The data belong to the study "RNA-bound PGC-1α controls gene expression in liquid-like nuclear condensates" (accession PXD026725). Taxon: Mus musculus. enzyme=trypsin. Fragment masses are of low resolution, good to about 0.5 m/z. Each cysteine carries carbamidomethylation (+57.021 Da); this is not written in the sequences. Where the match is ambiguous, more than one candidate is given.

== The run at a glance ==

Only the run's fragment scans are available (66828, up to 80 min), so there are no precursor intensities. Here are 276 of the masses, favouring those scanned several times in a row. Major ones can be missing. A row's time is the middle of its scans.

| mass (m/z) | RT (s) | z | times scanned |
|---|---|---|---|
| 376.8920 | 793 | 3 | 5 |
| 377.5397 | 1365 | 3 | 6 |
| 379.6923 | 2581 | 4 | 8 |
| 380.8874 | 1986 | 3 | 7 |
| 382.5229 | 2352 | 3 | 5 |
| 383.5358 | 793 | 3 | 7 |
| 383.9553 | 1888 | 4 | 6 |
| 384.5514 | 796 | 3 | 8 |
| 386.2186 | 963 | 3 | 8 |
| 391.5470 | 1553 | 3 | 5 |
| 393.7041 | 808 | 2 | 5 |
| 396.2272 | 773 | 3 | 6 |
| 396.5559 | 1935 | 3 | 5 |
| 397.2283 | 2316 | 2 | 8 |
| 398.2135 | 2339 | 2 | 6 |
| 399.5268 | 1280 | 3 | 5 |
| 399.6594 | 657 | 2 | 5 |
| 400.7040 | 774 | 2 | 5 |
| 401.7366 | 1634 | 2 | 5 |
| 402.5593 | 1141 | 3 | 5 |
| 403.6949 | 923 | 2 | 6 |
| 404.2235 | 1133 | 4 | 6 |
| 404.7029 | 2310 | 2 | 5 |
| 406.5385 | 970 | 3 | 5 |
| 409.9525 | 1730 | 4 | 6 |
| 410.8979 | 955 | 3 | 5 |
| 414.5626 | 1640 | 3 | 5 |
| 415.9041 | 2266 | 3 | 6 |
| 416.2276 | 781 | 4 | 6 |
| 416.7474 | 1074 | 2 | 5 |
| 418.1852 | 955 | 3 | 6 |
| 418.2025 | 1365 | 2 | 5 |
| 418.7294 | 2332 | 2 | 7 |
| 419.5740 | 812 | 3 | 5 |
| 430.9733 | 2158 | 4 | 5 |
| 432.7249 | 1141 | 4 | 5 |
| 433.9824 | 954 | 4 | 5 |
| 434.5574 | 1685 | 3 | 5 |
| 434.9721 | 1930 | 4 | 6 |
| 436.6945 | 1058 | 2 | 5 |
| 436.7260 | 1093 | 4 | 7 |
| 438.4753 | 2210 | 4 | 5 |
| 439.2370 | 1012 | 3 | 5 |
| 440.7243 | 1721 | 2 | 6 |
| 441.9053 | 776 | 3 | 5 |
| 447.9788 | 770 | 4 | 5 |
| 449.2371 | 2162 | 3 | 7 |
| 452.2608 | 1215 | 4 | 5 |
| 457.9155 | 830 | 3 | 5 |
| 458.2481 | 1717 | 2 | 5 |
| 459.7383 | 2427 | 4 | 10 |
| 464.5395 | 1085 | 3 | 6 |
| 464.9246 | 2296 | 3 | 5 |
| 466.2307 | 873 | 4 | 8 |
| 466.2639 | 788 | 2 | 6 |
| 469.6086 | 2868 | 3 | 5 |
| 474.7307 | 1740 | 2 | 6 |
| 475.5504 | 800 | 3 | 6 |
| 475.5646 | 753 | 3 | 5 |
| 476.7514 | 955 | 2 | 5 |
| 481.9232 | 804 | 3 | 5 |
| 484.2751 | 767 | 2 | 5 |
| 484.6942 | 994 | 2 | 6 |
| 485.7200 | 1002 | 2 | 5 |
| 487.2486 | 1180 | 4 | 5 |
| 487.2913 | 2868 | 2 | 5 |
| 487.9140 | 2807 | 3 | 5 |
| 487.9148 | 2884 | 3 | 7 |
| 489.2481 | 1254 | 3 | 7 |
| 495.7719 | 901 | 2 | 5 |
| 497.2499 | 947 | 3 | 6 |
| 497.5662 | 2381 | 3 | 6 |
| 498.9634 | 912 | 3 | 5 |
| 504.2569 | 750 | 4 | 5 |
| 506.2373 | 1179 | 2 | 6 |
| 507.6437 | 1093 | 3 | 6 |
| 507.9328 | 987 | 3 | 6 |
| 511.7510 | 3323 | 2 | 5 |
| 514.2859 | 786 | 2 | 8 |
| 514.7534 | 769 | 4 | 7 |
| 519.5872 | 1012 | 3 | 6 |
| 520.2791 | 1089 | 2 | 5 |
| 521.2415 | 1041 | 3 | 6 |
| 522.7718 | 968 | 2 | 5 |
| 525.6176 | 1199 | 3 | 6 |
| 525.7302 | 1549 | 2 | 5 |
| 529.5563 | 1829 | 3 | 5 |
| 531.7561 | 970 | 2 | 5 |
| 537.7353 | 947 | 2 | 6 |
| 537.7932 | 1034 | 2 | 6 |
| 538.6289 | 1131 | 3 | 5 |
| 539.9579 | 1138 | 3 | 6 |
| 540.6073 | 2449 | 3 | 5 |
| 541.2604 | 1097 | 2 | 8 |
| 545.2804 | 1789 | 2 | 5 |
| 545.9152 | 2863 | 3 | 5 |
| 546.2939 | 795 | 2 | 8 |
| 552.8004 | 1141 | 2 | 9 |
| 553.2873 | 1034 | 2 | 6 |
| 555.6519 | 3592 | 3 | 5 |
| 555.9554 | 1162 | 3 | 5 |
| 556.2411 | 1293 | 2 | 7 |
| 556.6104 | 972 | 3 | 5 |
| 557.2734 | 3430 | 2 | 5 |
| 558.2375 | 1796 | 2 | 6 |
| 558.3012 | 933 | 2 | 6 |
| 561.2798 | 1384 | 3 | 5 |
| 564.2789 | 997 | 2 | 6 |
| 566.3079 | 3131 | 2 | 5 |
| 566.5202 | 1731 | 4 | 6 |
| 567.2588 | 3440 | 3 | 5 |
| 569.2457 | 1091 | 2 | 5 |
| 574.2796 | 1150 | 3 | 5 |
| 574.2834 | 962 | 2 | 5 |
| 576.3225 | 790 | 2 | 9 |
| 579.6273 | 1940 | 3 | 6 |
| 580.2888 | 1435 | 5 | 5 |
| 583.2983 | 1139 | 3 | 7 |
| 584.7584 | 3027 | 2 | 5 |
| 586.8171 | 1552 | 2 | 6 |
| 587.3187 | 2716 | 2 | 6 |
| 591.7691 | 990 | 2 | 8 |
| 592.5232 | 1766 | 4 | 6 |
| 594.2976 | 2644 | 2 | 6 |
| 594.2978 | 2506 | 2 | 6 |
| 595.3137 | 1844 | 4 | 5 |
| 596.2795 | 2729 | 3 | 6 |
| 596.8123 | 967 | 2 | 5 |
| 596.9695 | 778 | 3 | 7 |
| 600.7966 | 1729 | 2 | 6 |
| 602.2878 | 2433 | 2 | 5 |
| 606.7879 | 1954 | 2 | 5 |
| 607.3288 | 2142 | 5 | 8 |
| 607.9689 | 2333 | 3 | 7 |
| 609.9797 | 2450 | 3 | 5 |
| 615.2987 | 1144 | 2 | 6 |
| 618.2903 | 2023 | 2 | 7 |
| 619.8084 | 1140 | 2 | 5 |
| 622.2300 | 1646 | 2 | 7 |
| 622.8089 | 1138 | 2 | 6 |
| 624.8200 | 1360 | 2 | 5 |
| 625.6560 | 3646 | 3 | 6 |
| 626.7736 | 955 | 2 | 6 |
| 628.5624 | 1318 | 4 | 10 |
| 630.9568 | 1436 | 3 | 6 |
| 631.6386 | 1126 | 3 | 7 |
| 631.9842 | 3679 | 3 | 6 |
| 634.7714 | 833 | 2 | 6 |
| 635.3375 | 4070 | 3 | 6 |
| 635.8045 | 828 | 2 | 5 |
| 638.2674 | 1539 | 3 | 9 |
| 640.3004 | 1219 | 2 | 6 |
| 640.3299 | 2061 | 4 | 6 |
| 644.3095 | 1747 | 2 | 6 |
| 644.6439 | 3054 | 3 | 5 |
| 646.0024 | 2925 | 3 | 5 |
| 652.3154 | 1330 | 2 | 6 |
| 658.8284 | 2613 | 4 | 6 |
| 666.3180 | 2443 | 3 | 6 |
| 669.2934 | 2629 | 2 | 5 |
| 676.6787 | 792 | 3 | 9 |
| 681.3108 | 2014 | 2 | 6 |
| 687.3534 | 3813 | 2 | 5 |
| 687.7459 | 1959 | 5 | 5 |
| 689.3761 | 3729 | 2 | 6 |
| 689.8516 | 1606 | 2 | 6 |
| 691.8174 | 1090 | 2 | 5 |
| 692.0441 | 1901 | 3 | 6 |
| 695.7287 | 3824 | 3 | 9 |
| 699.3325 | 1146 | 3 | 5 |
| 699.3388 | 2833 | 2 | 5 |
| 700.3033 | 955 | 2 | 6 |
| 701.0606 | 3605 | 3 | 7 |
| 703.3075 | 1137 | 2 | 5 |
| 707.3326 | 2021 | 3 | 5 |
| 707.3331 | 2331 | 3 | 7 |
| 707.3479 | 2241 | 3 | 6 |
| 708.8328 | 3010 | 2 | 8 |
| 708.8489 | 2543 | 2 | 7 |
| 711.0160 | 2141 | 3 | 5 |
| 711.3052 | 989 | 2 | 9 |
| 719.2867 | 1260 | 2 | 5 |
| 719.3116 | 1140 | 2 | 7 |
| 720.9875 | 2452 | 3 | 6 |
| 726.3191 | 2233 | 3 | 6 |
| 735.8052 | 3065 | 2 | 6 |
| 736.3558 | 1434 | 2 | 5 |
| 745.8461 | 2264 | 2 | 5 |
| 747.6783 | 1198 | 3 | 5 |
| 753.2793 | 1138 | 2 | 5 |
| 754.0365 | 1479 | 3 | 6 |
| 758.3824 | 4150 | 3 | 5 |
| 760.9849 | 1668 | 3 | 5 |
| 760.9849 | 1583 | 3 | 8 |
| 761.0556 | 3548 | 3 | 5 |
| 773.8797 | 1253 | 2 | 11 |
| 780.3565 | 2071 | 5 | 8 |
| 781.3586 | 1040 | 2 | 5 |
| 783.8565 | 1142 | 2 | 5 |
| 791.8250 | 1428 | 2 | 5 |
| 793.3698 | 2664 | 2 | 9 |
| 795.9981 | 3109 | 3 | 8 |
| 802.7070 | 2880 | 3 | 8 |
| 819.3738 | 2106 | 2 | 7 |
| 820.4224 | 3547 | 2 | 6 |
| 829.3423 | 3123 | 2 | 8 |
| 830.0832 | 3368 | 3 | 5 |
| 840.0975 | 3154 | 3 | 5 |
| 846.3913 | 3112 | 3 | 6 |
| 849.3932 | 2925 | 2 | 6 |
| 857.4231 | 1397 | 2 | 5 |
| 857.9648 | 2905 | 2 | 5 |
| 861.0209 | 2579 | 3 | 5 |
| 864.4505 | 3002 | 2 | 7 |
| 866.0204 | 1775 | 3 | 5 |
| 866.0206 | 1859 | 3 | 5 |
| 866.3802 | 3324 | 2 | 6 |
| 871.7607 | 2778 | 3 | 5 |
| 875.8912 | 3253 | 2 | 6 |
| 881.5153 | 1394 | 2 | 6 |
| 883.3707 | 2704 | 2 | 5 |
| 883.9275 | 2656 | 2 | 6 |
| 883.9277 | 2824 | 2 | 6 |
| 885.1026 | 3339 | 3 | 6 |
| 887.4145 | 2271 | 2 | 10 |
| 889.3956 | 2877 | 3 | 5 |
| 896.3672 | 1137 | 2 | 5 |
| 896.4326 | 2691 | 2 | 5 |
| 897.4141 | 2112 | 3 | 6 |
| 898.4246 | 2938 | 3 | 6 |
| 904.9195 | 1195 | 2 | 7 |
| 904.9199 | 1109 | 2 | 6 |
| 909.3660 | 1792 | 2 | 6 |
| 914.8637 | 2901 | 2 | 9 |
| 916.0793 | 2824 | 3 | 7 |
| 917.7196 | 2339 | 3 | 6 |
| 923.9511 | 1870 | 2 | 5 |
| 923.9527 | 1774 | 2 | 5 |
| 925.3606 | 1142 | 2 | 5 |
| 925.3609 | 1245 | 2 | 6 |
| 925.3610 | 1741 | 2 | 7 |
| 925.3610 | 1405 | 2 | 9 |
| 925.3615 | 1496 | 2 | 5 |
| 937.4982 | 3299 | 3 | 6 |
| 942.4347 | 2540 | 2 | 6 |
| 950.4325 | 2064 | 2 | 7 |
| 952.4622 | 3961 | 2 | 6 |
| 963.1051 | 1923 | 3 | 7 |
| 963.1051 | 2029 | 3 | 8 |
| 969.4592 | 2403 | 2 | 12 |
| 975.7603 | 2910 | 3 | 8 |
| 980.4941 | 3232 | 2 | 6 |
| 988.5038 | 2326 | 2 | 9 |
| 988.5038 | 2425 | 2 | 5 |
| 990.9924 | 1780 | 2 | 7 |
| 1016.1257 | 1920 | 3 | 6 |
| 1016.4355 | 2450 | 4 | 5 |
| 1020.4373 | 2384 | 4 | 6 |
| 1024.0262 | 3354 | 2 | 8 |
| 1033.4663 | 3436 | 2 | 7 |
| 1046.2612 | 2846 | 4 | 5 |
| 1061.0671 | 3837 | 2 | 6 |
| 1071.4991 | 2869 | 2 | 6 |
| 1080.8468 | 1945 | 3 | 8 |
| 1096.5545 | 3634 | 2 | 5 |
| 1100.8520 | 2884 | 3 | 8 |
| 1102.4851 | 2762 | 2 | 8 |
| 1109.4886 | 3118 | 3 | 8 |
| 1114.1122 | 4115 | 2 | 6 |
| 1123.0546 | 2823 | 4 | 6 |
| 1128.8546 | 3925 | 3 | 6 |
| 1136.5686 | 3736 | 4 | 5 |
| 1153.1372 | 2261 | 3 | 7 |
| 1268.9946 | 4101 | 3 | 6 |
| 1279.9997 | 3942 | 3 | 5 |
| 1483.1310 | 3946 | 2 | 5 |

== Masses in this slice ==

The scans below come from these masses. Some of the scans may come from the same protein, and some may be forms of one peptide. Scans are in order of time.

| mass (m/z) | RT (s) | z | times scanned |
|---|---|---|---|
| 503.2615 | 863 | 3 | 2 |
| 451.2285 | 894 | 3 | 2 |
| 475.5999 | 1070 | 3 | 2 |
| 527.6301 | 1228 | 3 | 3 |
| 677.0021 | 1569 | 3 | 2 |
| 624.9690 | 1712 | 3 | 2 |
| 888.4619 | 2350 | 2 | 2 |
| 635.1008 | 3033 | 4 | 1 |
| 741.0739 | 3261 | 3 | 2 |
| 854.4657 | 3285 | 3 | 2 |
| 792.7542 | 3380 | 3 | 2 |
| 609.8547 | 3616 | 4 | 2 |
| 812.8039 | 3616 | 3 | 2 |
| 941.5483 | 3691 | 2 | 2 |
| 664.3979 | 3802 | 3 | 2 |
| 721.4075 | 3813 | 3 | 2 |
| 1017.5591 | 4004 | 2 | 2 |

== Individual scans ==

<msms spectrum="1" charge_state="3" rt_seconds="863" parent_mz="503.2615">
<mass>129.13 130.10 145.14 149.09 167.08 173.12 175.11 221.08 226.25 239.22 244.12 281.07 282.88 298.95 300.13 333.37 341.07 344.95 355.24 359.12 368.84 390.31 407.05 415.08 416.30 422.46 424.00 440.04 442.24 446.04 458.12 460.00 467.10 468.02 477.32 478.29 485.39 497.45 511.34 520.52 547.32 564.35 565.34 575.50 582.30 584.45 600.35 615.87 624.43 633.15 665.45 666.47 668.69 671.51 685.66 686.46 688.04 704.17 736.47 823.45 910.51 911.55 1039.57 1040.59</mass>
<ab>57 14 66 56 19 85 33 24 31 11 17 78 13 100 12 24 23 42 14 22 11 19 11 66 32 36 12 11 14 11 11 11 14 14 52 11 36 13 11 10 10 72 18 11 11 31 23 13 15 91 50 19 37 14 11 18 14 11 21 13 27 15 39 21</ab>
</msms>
Top candidate: TAAPKESSATSSSKR [very strong, 99%]
From: Nascent polypeptide-associated complex subunit alpha, muscle-specific form (Naca, P70670)
Ion assignments: 145.14 -> a2, 173.12 -> b2, 175.11 -> y1, 239.22 -> y4^2, 244.12 -> b3, 282.88 -> y5^2, 333.37 -> y6^2, 368.84 -> y7^2, 390.31 -> y3, 422.46 -> b9^2 or y12^3, 477.32 -> y4, 478.29 -> y4 13C, 497.45 -> p-H2O^3, 520.52 -> y10^2, 547.32 -> y5-NH3, 564.35 -> y5, 565.34 -> y5 13C, 575.50 -> y11-H2O^2, 584.45 -> y11^2, 633.15 -> y12^2, 665.45 -> y6, 666.47 -> y6 13C, 668.69 -> y13^2, 704.17 -> y14^2, 736.47 -> y7, 823.45 -> y8, 910.51 -> y9, 911.55 -> y9 13C, 1039.57 -> y10, 1040.59 -> y10 13C

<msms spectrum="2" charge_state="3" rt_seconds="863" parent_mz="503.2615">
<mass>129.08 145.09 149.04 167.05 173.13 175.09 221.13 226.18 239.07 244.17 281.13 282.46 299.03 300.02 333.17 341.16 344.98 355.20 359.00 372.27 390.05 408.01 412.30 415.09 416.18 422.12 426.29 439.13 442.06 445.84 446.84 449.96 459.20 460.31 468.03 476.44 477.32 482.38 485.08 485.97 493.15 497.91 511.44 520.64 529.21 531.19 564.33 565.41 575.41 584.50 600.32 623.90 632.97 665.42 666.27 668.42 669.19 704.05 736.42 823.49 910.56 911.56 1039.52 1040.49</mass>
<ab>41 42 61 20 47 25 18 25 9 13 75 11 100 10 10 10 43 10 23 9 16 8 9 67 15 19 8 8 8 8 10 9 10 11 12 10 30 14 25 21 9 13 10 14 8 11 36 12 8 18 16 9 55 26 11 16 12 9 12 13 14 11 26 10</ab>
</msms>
Same precursor as scan 1 and at about the same time. Recurring here: that scan's y7, y8, y9, y10, y11^2, y12^2, y13^2 and y14^2.
Top candidate: TAAPKESSATSSSKR [very strong, 99%]
From: Nascent polypeptide-associated complex subunit alpha, muscle-specific form (Naca, P70670)
Ion assignments: 145.09 -> a2, 173.13 -> b2, 175.09 -> y1, 226.18 -> b3-H2O, 244.17 -> b3, 333.17 -> y6^2, 341.16 -> b4, 372.27 -> y3-H2O, 412.30 -> y8^2, 460.31 -> y4-NH3, 477.32 -> y4, 564.33 -> y5, 565.41 -> y5 13C, 575.41 -> y11-H2O^2, 584.50 -> y11^2, 632.97 -> y12^2, 665.42 -> y6, 666.27 -> y6 13C, 668.42 -> y13^2, 704.05 -> y14^2, 736.42 -> y7, 823.49 -> y8, 910.56 -> y9, 1039.52 -> y10, 1040.49 -> y10 13C

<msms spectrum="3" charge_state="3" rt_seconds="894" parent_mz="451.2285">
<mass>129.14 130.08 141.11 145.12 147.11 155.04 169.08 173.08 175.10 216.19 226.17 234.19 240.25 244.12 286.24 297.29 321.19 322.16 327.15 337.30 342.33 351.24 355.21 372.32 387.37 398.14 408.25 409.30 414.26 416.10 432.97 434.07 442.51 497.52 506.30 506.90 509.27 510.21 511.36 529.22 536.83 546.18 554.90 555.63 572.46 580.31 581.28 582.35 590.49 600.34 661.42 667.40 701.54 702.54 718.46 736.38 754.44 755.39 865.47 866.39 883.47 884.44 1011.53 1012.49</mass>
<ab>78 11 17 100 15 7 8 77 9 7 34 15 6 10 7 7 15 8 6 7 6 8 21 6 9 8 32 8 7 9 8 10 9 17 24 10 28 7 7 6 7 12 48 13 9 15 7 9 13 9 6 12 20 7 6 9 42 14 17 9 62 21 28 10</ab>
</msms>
Relative to scan 1, the neutral mass is about 156.10 Da lighter. Shared peaks include scan 1's b2 and b3. Moved by the same mass: scan 1's y3 to 234.19 (y2 here), y4 to 321.19 (y3 here), y5 to 408.25 (y4 here), y6 to 509.27 (y5 here), y7 to 580.31 (y6 here).
Top candidate: TAAPKESSATSSSK [very strong, 99%]
From: Nascent polypeptide-associated complex subunit alpha, muscle-specific form (Naca, P70670)
Ion assignments: 129.14 -> y1-H2O, 145.12 -> a2, 147.11 -> y1, 155.04 -> b2-H2O, 173.08 -> b2, 226.17 -> b3-H2O, 234.19 -> y2, 244.12 -> b3, 321.19 -> y3, 408.25 -> y4, 409.30 -> y4 13C, 442.51 -> y9^2, 506.30 -> y10^2, 509.27 -> y5, 510.21 -> y5 13C, 554.90 -> y11^2, 580.31 -> y6, 590.49 -> y12^2, 667.40 -> y7, 736.38 -> y8-H2O, 754.44 -> y8, 755.39 -> y8 13C, 883.47 -> y9, 884.44 -> y9 13C, 1011.53 -> y10, 1012.49 -> y10 13C

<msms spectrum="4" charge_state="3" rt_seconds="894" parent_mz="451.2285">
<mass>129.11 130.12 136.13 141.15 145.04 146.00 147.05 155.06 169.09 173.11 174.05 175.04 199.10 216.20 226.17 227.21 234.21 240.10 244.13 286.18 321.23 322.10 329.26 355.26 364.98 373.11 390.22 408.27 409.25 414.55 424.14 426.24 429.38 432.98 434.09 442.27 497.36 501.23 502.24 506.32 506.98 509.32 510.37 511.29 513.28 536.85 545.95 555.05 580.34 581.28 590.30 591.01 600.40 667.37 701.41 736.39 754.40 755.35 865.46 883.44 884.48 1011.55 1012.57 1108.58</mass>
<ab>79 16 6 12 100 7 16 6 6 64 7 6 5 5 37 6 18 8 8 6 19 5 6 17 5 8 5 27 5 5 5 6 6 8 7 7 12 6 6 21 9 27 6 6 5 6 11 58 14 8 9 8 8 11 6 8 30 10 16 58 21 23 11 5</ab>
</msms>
The same precursor as scan 3 and at about the same time. The peaks in common include that scan's y7, y8, y9, y9^2, y10, y10^2, y11^2 and y12^2.
Top candidate: TAAPKESSATSSSK [very strong, 99%]
From: Nascent polypeptide-associated complex subunit alpha, muscle-specific form (Naca, P70670)
Ion assignments: 129.11 -> y1-H2O, 145.04 -> a2, 147.05 -> y1, 155.06 -> b2-H2O, 173.11 -> b2, 226.17 -> b3-H2O, 234.21 -> y2, 244.13 -> b3, 321.23 -> y3, 390.22 -> y4-H2O, 408.27 -> y4, 409.25 -> y4 13C, 442.27 -> y9^2, 497.36 -> y10-H2O^2, 506.32 -> y10^2, 509.32 -> y5, 510.37 -> y5 13C, 545.95 -> y11-H2O^2, 555.05 -> y11^2, 580.34 -> y6, 590.30 -> y12^2, 667.37 -> y7, 736.39 -> y8-H2O, 754.40 -> y8, 755.35 -> y8 13C, 865.46 -> y9-H2O, 883.44 -> y9, 884.48 -> y9 13C, 1011.55 -> y10, 1012.57 -> y10 13C, 1108.58 -> y11

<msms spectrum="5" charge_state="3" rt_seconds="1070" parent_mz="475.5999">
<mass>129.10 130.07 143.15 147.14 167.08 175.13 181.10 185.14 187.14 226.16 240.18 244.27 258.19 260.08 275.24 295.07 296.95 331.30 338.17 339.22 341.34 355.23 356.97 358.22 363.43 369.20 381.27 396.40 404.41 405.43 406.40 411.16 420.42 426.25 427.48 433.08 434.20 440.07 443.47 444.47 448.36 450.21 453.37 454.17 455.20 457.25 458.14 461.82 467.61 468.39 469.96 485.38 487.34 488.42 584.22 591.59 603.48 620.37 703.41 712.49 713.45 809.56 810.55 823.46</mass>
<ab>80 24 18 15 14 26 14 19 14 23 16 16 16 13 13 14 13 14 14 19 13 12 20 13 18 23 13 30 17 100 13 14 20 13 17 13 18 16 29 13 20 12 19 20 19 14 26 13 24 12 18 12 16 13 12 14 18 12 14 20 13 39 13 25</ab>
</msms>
Top candidate: ENSATLPPKRSPK [very strong, 99%]
From: Nascent polypeptide-associated complex subunit alpha, muscle-specific form (Naca, P70670)
Ion assignments: 129.10 -> y1-H2O, 147.14 -> y1, 226.16 -> y2-H2O or b2-H2O, 331.30 -> y3 or b3, 356.97 -> y6^2, 396.40 -> y7-H2O^2 or b8-H2O^2, 405.43 -> y7^2, 461.82 -> y8^2, 487.34 -> y4, 591.59 -> y11^2 or b11^2, 712.49 -> y6, 809.56 -> y7, 810.55 -> y7 13C

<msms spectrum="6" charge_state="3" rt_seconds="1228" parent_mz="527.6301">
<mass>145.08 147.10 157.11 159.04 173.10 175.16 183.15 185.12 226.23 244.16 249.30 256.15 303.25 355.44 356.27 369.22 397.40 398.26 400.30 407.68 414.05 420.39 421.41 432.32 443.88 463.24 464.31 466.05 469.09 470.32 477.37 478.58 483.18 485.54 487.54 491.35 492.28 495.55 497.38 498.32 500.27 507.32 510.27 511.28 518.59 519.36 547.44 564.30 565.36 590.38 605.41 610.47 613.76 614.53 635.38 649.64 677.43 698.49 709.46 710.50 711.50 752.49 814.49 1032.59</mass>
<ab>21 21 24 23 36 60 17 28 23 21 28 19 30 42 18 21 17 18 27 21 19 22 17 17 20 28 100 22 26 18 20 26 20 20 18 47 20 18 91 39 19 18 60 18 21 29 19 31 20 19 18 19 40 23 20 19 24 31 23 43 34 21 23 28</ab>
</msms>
Top candidate: TAAPKENSATLPPKR [very strong, 99%]
From: Nascent polypeptide-associated complex subunit alpha, muscle-specific form (Naca, P70670)
Ion assignments: 145.08 -> a2, 157.11 -> y1-H2O, 173.10 -> b2, 175.16 -> y1, 244.16 -> b3, 249.30 -> y4^2, 303.25 -> y2, 400.30 -> y3, 477.37 -> b10-H2O^2, 497.38 -> y4, 498.32 -> y4 13C, 610.47 -> y5, 711.50 -> y6

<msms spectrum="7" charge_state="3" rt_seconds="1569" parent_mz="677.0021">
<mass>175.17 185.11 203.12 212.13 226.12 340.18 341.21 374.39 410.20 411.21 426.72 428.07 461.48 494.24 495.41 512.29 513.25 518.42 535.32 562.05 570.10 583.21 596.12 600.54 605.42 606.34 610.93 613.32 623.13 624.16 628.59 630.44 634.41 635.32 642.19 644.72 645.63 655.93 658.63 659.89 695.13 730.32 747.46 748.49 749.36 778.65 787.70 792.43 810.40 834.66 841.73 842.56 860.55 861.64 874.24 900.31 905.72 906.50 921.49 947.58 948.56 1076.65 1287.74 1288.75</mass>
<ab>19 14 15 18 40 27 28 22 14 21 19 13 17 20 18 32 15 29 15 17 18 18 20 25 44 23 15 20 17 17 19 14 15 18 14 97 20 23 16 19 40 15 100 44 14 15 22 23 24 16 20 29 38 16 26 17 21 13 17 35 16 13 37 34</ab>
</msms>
Top candidate: ETPQNATPNESLAASSQKR [very strong, 99%]
From: Nascent polypeptide-associated complex subunit alpha, muscle-specific form (Naca, P70670)
Ion assignments: 175.17 -> y1, 203.12 -> a2, 374.39 -> y7^2, 518.42 -> y4, 596.12 -> y11^2, 600.54 -> y17^3, 605.42 -> y5, 606.34 -> y5 13C, 613.32 -> a6, 642.19 -> b12^2, 644.72 -> y12^2, 695.13 -> y13^2, 747.46 -> y7, 748.49 -> y7 13C, 787.70 -> y15^2, 842.56 -> y8-H2O or y16-H2O^2, 860.55 -> y8, 861.64 -> y8 13C, 900.31 -> y17^2, 947.58 -> y9, 948.56 -> y9 13C, 1076.65 -> y10, 1287.74 -> y12, 1288.75 -> y12 13C

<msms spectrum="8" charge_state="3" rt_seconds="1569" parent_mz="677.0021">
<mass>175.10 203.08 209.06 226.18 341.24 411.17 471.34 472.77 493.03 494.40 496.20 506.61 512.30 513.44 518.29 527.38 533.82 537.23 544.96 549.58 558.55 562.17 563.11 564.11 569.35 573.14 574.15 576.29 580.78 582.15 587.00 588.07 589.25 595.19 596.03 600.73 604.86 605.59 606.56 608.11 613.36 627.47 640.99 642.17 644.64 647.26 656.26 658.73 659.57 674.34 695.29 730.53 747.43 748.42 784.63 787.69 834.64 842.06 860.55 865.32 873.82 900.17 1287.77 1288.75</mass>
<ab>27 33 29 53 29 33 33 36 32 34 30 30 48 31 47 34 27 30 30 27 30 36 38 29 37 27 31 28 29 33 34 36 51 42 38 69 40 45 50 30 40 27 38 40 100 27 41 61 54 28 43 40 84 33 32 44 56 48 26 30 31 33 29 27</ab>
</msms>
Same precursor as scan 7 and at about the same time. The peaks in common include scan 7's y4, y7, y8, y12, y12^2, y13^2, y15^2 and y17^2.
Top candidate: ETPQNATPNESLAASSQKR [very strong, 99%]
From: Nascent polypeptide-associated complex subunit alpha, muscle-specific form (Naca, P70670)
Ion assignments: 175.10 -> y1, 203.08 -> a2, 518.29 -> y4, 576.29 -> b11-H2O^2, 642.17 -> b12^2, 644.64 -> y12^2, 695.29 -> y13^2, 730.53 -> y14^2, 747.43 -> y7, 748.42 -> y7 13C, 787.69 -> y15^2, 860.55 -> y8, 900.17 -> y17^2, 1287.77 -> y12, 1288.75 -> y12 13C

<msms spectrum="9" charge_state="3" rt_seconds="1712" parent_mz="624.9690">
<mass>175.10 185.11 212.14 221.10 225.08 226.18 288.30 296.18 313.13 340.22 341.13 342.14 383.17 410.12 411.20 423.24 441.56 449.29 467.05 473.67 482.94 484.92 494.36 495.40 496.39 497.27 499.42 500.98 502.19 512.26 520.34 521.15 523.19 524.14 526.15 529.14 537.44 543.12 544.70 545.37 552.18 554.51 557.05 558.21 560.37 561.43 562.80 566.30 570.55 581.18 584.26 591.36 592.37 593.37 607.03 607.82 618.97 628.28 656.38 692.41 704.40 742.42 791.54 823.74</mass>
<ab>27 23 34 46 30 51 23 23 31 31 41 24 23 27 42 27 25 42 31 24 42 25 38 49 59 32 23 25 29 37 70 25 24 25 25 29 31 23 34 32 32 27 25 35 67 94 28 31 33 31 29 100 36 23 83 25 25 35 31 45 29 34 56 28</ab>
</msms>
Compared with scan 7, this peptide measures about 156.10 Da lighter. Moved by the same mass, divided by the ion's charge: that scan's y5 to 449.29 (y4 here), y7 to 591.36 (y6 here), y7^2 to 296.18 (y6^2 here), y8 to 704.40 (y7 here), y9 to 791.54 (y8 here).
Top candidate: ETPQNATPNESLAASSQK [strong, 90%]
From: Nascent polypeptide-associated complex subunit alpha, muscle-specific form (Naca, P70670)
Ion assignments: 296.18 -> y6^2, 449.29 -> y4, 520.34 -> y5, 521.15 -> y5 13C, 566.30 -> y11^2, 591.36 -> y6, 592.37 -> y6 13C, 704.40 -> y7, 742.42 -> b7, 791.54 -> y8

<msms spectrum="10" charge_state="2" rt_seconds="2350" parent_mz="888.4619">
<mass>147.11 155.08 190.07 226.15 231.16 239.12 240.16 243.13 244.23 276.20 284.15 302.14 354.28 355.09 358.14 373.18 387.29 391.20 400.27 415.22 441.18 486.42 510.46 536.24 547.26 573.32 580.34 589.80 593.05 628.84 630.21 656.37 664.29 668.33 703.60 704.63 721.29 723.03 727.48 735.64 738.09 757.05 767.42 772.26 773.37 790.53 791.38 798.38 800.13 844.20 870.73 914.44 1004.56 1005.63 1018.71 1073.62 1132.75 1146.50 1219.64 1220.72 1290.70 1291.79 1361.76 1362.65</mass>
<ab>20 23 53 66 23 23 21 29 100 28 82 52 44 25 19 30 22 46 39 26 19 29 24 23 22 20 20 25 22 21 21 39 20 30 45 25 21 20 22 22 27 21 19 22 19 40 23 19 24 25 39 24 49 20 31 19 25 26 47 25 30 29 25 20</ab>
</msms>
Top candidate: ATEIAASKDVSPSQFPK [very strong, 99%]
From: Nascent polypeptide-associated complex subunit alpha, muscle-specific form (Naca, P70670)
Ion assignments: 147.11 -> y1, 155.08 -> b2-H2O, 226.15 -> y2-H2O, 244.23 -> y2, 284.15 -> b3-H2O, 302.14 -> b3, 373.18 -> y3-H2O, 387.29 -> a4, 391.20 -> y3, 415.22 -> b4, 486.42 -> b5, 703.60 -> y6, 704.63 -> y6 13C, 738.09 -> y14^2, 790.53 -> y7, 791.38 -> y7 13C, 1004.56 -> y9, 1005.63 -> y9 13C, 1073.62 -> b11, 1132.75 -> y10, 1219.64 -> y11, 1220.72 -> y11 13C, 1290.70 -> y12, 1291.79 -> y12 13C, 1361.76 -> y13, 1362.65 -> y13 13C

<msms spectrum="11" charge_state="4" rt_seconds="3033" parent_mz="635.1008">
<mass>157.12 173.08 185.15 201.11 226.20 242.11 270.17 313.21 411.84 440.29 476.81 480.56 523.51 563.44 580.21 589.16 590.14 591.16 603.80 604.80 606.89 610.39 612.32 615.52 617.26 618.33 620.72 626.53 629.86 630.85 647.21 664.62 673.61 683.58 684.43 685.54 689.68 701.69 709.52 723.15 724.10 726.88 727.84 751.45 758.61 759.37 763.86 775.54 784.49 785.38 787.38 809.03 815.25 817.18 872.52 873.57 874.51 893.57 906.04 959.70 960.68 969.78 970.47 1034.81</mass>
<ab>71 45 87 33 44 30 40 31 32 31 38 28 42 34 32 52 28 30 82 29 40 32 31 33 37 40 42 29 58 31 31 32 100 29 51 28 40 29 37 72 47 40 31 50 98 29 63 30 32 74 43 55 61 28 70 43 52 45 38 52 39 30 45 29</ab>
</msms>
Top candidate: EAPATPSVGVIAVSGEISPSPKKTSK [strong, 90%]
From: Nascent polypeptide-associated complex subunit alpha, muscle-specific form (Naca, P70670)
Ion assignments: 173.08 -> a2, 201.11 -> b2, 270.17 -> a3, 480.56 -> y9^2, 591.16 -> y5, 673.61 -> y13^2, 723.15 -> y14^2, 758.61 -> y15^2, 775.54 -> y7, 815.25 -> y16^2, 872.52 -> y8, 873.57 -> y8 13C, 959.70 -> y9, 960.68 -> y9 13C, 1034.81 -> y21^2

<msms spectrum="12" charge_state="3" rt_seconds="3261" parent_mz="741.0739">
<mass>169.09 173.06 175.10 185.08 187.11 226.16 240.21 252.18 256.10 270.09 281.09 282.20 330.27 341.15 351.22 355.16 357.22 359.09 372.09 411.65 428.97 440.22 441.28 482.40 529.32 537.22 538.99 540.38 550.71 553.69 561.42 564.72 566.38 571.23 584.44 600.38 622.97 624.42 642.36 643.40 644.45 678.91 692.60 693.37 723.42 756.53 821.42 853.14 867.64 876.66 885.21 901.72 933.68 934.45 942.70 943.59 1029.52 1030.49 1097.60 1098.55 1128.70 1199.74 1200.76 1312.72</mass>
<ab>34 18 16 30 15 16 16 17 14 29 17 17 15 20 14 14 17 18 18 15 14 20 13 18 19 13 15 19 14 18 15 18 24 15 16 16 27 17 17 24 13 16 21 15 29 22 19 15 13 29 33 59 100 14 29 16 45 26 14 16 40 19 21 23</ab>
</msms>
Against scan 11, this peptide measures about 316.17 Da lighter. Moved by the same mass, divided by the ion's charge: scan 11's y9 to 643.40 (y6 here), y14^2 to 564.72 (y11^2 here), y15^2 to 600.38 (y12^2 here), y21^2 to 876.66 (y18^2 here).
Top candidate: EAPATPSVGVIAVSGEISPSPKK [strong, 90%]
From: Nascent polypeptide-associated complex subunit alpha, muscle-specific form (Naca, P70670)
Ion assignments: 173.06 -> a2, 351.22 -> b4-H2O, 564.72 -> y11^2, 600.38 -> y12^2, 642.36 -> y20^3, 643.40 -> y6, 644.45 -> y6 13C, 756.53 -> y7, 867.64 -> y18-H2O^2 or y8-H2O, 876.66 -> y18^2, 885.21 -> y8, 942.70 -> y9, 943.59 -> y9 13C, 1029.52 -> y10, 1030.49 -> y10 13C, 1128.70 -> y11, 1199.74 -> y12, 1312.72 -> y13

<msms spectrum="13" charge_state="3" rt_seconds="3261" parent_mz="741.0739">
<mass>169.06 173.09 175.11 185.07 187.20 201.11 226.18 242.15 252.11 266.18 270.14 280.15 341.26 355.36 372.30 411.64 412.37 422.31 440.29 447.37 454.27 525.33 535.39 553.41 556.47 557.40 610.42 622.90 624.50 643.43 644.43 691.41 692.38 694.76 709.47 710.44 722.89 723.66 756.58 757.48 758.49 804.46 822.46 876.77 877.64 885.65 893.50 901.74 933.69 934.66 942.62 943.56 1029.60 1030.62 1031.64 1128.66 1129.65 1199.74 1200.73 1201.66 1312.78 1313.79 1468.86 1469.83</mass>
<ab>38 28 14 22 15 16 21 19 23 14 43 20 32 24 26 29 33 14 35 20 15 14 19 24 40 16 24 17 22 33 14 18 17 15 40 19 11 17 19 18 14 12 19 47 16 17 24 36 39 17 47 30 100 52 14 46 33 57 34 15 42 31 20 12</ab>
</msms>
The same precursor as scan 12 and at about the same time. Shared peaks include scan 12's y7, y8, y9, y10, y11, y12, y13 and y18^2.
Top candidate: EAPATPSVGVIAVSGEISPSPKK [very strong, 99%]
From: Nascent polypeptide-associated complex subunit alpha, muscle-specific form (Naca, P70670)
Ion assignments: 173.09 -> a2, 201.11 -> b2, 270.14 -> a3, 280.15 -> b3-H2O, 341.26 -> a4, 355.36 -> y3-NH3, 372.30 -> y3, 556.47 -> y5, 557.40 -> y5 13C, 643.43 -> y6, 644.43 -> y6 13C, 756.58 -> y7, 876.77 -> y18^2, 885.65 -> y8, 942.62 -> y9, 943.56 -> y9 13C, 1029.60 -> y10, 1030.62 -> y10 13C, 1128.66 -> y11, 1129.65 -> y11 13C, 1199.74 -> y12, 1200.73 -> y12 13C, 1312.78 -> y13, 1313.79 -> y13 13C, 1468.86 -> y15, 1469.83 -> y15 13C

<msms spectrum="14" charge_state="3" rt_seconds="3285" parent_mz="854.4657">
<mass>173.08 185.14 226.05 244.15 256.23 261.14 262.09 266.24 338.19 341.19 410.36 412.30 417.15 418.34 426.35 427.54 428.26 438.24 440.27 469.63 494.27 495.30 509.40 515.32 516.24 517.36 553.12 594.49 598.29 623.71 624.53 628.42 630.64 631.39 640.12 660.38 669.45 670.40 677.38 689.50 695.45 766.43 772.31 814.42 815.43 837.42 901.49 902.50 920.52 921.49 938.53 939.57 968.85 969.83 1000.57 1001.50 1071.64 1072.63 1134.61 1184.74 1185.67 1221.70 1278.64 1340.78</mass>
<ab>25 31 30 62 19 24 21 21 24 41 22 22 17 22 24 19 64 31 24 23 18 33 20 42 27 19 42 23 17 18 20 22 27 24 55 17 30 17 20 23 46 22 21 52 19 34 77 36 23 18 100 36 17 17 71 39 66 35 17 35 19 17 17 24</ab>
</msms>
Top candidate: TAAPKEAPATPSVGVIAVSGEISPSPK [very strong, 99%]
From: Nascent polypeptide-associated complex subunit alpha, muscle-specific form (Naca, P70670)
Ion assignments: 173.08 -> b2, 244.15 -> y2 or b3, 341.19 -> b4, 410.36 -> y4-H2O or b9-H2O^2, 428.26 -> y4, 515.32 -> y5, 598.29 -> b6, 628.42 -> y6, 640.12 -> b14^2, 669.45 -> b7, 689.50 -> b15^2, 766.43 -> b8, 814.42 -> y8, 815.43 -> y8 13C, 837.42 -> b9, 901.49 -> y9, 902.50 -> y9 13C, 920.52 -> b10-H2O, 938.53 -> b10, 939.57 -> b10 13C, 1000.57 -> y10, 1001.50 -> y10 13C, 1071.64 -> y11, 1072.63 -> y11 13C, 1184.74 -> y12, 1185.67 -> y12 13C, 1221.70 -> b13, 1278.64 -> b14, 1340.78 -> y14

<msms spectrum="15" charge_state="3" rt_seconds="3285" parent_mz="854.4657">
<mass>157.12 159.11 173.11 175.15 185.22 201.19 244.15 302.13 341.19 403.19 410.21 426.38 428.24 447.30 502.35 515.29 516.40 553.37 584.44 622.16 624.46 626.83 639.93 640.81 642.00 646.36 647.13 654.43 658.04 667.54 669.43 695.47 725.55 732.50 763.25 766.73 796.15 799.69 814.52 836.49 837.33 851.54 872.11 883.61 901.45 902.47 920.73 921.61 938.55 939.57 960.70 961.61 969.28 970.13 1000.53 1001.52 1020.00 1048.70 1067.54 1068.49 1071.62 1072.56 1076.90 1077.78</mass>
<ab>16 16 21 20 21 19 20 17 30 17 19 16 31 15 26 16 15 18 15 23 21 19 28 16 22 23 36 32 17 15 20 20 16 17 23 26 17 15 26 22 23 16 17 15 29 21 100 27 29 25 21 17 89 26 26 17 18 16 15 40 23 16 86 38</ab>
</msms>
Same precursor as scan 14 and at about the same time. Shared peaks include that scan's b10, b14^2, y4, y5, y8, y9, y10 and y11.
Top candidate: TAAPKEAPATPSVGVIAVSGEISPSPK [very strong, 99%]
From: Nascent polypeptide-associated complex subunit alpha, muscle-specific form (Naca, P70670)
Ion assignments: 173.11 -> b2, 244.15 -> y2 or b3, 341.19 -> b4, 428.24 -> y4, 515.29 -> y5, 639.93 -> b14^2, 669.43 -> b7, 814.52 -> y8, 901.45 -> y9, 902.47 -> y9 13C, 938.55 -> b10, 1000.53 -> y10, 1001.52 -> y10 13C, 1067.54 -> b23^2, 1071.62 -> y11, 1072.56 -> y11 13C

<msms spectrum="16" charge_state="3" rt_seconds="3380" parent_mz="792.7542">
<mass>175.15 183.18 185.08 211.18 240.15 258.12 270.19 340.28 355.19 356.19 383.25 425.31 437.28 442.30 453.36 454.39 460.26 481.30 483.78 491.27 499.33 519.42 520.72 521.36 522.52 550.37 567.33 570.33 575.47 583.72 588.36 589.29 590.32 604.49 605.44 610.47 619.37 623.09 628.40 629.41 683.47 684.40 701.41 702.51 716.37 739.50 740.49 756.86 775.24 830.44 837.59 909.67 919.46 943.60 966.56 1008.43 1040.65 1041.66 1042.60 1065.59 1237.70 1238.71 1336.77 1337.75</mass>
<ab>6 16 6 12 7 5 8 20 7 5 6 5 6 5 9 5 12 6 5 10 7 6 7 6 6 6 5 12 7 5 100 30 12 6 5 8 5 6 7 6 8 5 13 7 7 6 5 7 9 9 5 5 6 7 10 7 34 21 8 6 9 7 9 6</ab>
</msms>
Top candidate: KTPATPSPEGVTAVPLEIPPCSK [very strong, 99%]
From: Nascent polypeptide-associated complex subunit alpha, muscle-specific form (Naca, P70670)
Ion assignments: 481.30 -> b5-H2O, 483.78 -> b10^2, 491.27 -> y4, 499.33 -> b5, 570.33 -> y5-H2O or y10^2, 588.36 -> y5, 589.29 -> y5 13C, 619.37 -> b13^2, 683.47 -> b7, 701.41 -> y6, 702.51 -> y6 13C, 830.44 -> y7, 966.56 -> b10, 1040.65 -> y9, 1041.66 -> y9 13C, 1065.59 -> b11, 1237.70 -> b13, 1238.71 -> b13 13C, 1336.77 -> b14, 1337.75 -> b14 13C

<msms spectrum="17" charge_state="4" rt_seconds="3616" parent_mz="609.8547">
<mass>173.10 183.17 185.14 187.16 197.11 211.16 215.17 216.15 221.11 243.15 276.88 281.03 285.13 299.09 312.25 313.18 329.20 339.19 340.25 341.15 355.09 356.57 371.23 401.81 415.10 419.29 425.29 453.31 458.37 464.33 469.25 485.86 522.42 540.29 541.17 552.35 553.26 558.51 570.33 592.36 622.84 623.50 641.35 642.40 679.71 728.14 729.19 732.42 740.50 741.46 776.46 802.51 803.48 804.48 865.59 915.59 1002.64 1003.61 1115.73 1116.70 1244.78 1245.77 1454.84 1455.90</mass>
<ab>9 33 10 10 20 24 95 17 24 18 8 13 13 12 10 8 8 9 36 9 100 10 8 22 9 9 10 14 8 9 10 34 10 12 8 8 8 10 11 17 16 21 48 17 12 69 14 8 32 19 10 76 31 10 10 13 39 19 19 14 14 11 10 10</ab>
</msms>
Top candidate: EIPSKGVTAVPLEISLPLKETSK [very strong, 99%]
From: Nascent polypeptide-associated complex subunit alpha, muscle-specific form (Naca, P70670)
Ion assignments: 215.17 -> a2, 243.15 -> b2, 312.25 -> a3, 340.25 -> b3, 401.81 -> y7^2, 458.37 -> y8^2, 464.33 -> y4, 485.86 -> y13^3, 540.29 -> b11^2, 558.51 -> y10^2, 592.36 -> y5, 622.84 -> y11^2, 679.71 -> y12^2, 728.14 -> y13^2, 732.42 -> y21^3, 802.51 -> y7, 803.48 -> y7 13C, 865.59 -> b9-H2O, 915.59 -> y8, 1002.64 -> y9, 1003.61 -> y9 13C, 1115.73 -> y10, 1116.70 -> y10 13C, 1244.78 -> y11, 1245.77 -> y11 13C, 1454.84 -> y13, 1455.90 -> y13 13C

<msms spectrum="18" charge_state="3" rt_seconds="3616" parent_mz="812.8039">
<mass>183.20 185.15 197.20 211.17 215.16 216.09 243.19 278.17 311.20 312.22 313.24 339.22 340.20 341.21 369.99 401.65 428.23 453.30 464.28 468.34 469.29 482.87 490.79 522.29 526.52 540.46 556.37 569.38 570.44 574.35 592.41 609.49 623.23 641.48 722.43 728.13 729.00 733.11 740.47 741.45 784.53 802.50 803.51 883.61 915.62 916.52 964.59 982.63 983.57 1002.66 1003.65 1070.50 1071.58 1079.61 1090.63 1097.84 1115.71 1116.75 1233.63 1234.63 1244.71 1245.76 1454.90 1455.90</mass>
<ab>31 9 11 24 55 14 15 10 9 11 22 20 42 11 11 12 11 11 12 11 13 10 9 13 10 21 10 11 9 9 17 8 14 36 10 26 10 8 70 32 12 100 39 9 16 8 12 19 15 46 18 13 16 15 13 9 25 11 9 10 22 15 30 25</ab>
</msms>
The same neutral mass as scan 17, in a different charge state and at about the same time. Recurring here: that scan's y7, y8, y9, y10, y11, y11^2, y13 and y13^2.
Top candidate: EIPSKGVTAVPLEISLPLKETSK [very strong, 99%]
From: Nascent polypeptide-associated complex subunit alpha, muscle-specific form (Naca, P70670)
Ion assignments: 215.16 -> a2, 243.19 -> b2, 278.17 -> b5^2, 312.22 -> a3, 340.20 -> b3, 464.28 -> y4, 540.46 -> b11^2, 574.35 -> y5-H2O, 592.41 -> y5, 623.23 -> y11^2, 728.13 -> y13^2, 784.53 -> y7-H2O or a8, 802.50 -> y7, 803.51 -> y7 13C, 883.61 -> b9, 915.62 -> y8, 916.52 -> y8 13C, 964.59 -> b10-H2O, 982.63 -> b10, 983.57 -> b10 13C, 1002.66 -> y9, 1003.65 -> y9 13C, 1079.61 -> b11, 1097.84 -> y21^2, 1115.71 -> y10, 1116.75 -> y10 13C, 1244.71 -> y11, 1245.76 -> y11 13C, 1454.90 -> y13, 1455.90 -> y13 13C

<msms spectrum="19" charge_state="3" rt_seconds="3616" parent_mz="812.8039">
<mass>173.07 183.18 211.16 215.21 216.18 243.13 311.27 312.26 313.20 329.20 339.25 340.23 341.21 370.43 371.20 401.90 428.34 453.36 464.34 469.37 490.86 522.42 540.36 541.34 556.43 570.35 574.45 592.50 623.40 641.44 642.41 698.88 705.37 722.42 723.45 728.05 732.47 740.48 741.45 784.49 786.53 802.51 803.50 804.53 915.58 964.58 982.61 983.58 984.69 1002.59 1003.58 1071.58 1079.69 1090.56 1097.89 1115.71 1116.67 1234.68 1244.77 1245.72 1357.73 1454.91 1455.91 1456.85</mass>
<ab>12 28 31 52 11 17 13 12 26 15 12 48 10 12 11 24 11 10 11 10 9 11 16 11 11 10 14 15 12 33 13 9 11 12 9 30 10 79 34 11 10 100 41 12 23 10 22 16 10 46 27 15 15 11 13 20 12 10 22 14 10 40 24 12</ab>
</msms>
The same precursor as scan 18 and at about the same time. Shared peaks include that scan's y7, y8, y9, y10, y11, y13, y13^2 and y21^2.
Top candidate: EIPSKGVTAVPLEISLPLKETSK [very strong, 99%]
From: Nascent polypeptide-associated complex subunit alpha, muscle-specific form (Naca, P70670)
Ion assignments: 215.21 -> a2, 243.13 -> b2, 340.23 -> b3, 401.90 -> y7^2, 453.36 -> y12^3, 464.34 -> y4, 540.36 -> b11^2, 574.45 -> y5-H2O, 592.50 -> y5, 705.37 -> y6, 728.05 -> y13^2, 732.47 -> y21^3, 784.49 -> y7-H2O or a8, 802.51 -> y7, 803.50 -> y7 13C, 915.58 -> y8, 964.58 -> b10-H2O, 982.61 -> b10, 983.58 -> b10 13C, 1002.59 -> y9, 1003.58 -> y9 13C, 1079.69 -> b11, 1097.89 -> y21^2, 1115.71 -> y10, 1116.67 -> y10 13C, 1244.77 -> y11, 1245.72 -> y11 13C, 1357.73 -> y12, 1454.91 -> y13, 1455.91 -> y13 13C

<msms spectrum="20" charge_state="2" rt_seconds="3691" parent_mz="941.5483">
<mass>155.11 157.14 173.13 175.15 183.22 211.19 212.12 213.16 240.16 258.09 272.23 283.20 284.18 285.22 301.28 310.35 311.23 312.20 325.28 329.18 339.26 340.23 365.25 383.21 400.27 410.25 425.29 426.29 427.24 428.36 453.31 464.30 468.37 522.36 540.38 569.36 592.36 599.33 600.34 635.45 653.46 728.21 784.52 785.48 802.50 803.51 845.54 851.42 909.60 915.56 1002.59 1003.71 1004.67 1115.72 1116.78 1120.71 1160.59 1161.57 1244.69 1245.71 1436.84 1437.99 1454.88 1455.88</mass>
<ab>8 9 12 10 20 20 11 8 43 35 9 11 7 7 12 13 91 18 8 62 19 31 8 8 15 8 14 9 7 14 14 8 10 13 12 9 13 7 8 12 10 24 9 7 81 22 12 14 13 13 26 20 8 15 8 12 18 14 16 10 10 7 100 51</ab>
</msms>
Compared with scan 17, the neutral mass is about 554.31 Da lighter. Shared peaks include scan 17's y5, y7, y8, y9, y10, y11, y13 and y13^2.
Top candidate: GVTAVPLEISLPLKETSK [very strong, 99%]
From: Nascent polypeptide-associated complex subunit alpha, muscle-specific form (Naca, P70670)
Ion assignments: 157.14 -> b2, 240.16 -> b3-H2O, 258.09 -> b3, 301.28 -> a4, 311.23 -> b4-H2O, 329.18 -> b4, 400.27 -> a5, 410.25 -> b5-H2O, 428.36 -> b5, 464.30 -> y4, 592.36 -> y5, 728.21 -> y13^2, 784.52 -> y7-H2O, 802.50 -> y7, 803.51 -> y7 13C, 915.56 -> y8, 1002.59 -> y9, 1003.71 -> y9 13C, 1115.72 -> y10, 1116.78 -> y10 13C, 1244.69 -> y11, 1245.71 -> y11 13C, 1436.84 -> y13-H2O, 1437.99 -> y13-H2O 13C, 1454.88 -> y13, 1455.88 -> y13 13C

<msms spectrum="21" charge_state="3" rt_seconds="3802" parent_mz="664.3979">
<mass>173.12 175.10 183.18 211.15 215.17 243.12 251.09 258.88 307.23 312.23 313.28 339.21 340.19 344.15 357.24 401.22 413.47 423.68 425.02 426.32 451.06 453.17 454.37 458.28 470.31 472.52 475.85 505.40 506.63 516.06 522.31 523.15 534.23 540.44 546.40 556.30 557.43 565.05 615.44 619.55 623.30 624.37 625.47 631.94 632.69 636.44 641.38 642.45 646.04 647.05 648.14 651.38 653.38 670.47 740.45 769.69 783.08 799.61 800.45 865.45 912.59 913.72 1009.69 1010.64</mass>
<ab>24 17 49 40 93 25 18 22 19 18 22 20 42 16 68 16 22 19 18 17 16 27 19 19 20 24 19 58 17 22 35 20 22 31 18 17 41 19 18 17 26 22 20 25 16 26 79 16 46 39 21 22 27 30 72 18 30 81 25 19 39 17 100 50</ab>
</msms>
Relative to scan 17, this peptide measures about 445.22 Da lighter. The peaks in common include that scan's b2, b3 and b11^2. Moved by the same mass: scan 17's y7 to 357.24 (y3 here), y8 to 470.31 (y4 here), y9 to 557.43 (y5 here), y10 to 670.47 (y6 here), y11 to 799.61 (y7 here).
Top candidate: EIPSKGVTAVPLEISLPLK [very strong, 99%]
From: Nascent polypeptide-associated complex subunit alpha, muscle-specific form (Naca, P70670)
Ion assignments: 215.17 -> a2, 243.12 -> b2, 312.23 -> a3, 340.19 -> b3, 357.24 -> y3, 470.31 -> y4, 505.40 -> y9^2, 522.31 -> y15^3, 540.44 -> b11^2, 557.43 -> y5, 641.38 -> y12^2, 670.47 -> y6, 783.08 -> y15^2, 799.61 -> y7, 800.45 -> y7 13C, 912.59 -> y8, 913.72 -> y8 13C, 1009.69 -> y9, 1010.64 -> y9 13C

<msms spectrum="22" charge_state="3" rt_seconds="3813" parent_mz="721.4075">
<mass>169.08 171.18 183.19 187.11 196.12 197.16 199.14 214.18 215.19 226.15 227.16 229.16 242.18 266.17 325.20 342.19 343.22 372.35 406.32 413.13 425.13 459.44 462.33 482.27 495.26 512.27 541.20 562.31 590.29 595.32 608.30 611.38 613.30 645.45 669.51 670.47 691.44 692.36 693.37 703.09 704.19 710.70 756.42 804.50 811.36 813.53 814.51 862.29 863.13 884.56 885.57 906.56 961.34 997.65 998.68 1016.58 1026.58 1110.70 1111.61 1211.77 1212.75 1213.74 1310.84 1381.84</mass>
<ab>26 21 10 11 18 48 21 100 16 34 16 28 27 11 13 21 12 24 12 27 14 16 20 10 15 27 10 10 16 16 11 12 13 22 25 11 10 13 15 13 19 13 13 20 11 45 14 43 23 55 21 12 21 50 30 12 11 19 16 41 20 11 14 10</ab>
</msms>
Top candidate: QIPTPEDAVTILAGSPLSPKK [very strong, 98%]
From: Nascent polypeptide-associated complex subunit alpha, muscle-specific form (Naca, P70670)
Ion assignments: 214.18 -> a2, 242.18 -> b2, 372.35 -> y3, 459.44 -> y4, 669.51 -> y6, 670.47 -> y6 13C, 691.44 -> y14^2, 704.19 -> b14^2, 756.42 -> y7, 804.50 -> y16-H2O^2, 813.53 -> y8, 814.51 -> y8 13C, 862.29 -> y17^2, 884.56 -> y9, 885.57 -> y9 13C, 961.34 -> y19^2, 997.65 -> y10, 998.68 -> y10 13C, 1110.70 -> y11, 1111.61 -> y11 13C, 1211.77 -> y12, 1212.75 -> y12 13C, 1310.84 -> y13, 1381.84 -> y14

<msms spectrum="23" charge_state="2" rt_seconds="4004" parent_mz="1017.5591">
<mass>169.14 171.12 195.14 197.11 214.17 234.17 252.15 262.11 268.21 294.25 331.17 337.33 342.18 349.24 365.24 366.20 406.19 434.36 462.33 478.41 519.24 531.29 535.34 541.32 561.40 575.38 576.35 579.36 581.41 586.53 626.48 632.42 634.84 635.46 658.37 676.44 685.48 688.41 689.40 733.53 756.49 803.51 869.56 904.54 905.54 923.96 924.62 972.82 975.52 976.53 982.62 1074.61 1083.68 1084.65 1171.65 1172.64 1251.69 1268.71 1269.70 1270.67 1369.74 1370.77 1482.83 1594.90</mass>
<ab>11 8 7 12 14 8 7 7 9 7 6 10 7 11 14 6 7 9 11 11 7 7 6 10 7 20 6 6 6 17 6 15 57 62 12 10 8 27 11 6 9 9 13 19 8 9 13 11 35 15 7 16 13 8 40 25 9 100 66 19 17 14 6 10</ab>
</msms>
Relative to scan 22, this peptide measures about 128.10 Da lighter. Shifted by that mass: scan 22's y4 to 331.17 (y3 here), y6 to 541.32 (y5 here), y8 to 685.48 (y7 here), y9 to 756.49 (y8 here), y10 to 869.56 (y9 here).
Top candidate: QIPTPEDAVTILAGSPLSPK [strong, 90%]
From: Nascent polypeptide-associated complex subunit alpha, muscle-specific form (Naca, P70670)
Ion assignments: 214.17 -> a2, 331.17 -> y3, 519.24 -> b5-H2O, 541.32 -> y5, 685.48 -> y7, 756.49 -> y8, 869.56 -> y9, 982.62 -> y10, 1083.68 -> y11, 1084.65 -> y11 13C, 1594.90 -> y16

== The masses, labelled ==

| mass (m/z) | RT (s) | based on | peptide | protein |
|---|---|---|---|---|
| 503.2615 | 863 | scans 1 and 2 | TAAPKESSATSSSKR | Naca |
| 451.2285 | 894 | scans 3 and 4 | TAAPKESSATSSSK | Naca |
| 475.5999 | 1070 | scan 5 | ENSATLPPKRSPK | Naca |
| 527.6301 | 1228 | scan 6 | TAAPKENSATLPPKR | Naca |
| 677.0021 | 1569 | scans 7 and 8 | ETPQNATPNESLAASSQKR | Naca |
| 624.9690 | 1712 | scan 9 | ETPQNATPNESLAASSQK | Naca |
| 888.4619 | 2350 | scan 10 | ATEIAASKDVSPSQFPK | Naca |
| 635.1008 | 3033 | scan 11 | EAPATPSVGVIAVSGEISPSPKKTSK | Naca |
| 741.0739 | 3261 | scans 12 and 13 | EAPATPSVGVIAVSGEISPSPKK | Naca |
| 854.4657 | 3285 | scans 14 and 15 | TAAPKEAPATPSVGVIAVSGEISPSPK | Naca |
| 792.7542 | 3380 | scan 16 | KTPATPSPEGVTAVPLEIPPCSK | Naca |
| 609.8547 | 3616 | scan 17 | EIPSKGVTAVPLEISLPLKETSK | Naca |
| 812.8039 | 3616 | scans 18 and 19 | EIPSKGVTAVPLEISLPLKETSK | Naca |
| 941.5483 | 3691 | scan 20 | GVTAVPLEISLPLKETSK | Naca |
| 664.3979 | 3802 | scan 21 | EIPSKGVTAVPLEISLPLK | Naca |
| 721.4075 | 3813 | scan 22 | QIPTPEDAVTILAGSPLSPKK | Naca |
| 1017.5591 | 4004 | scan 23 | QIPTPEDAVTILAGSPLSPK | Naca |

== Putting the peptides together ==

- Scans 1, 2, 3, 4, 5, 6, 7, 8, 9, 10, 11, 12, 13, 14, 15, 16, 17, 18, 19, 20, 21, 22 and 23: 16 peptides of Nascent polypeptide-associated complex subunit alpha, muscle-specific form (Naca, P70670). These scans cover residues 919-935, 991-1013, 1018-1032, 1041-1063, 1105-1123, 1160-1180 and 1184-1232 of its 2187 residues.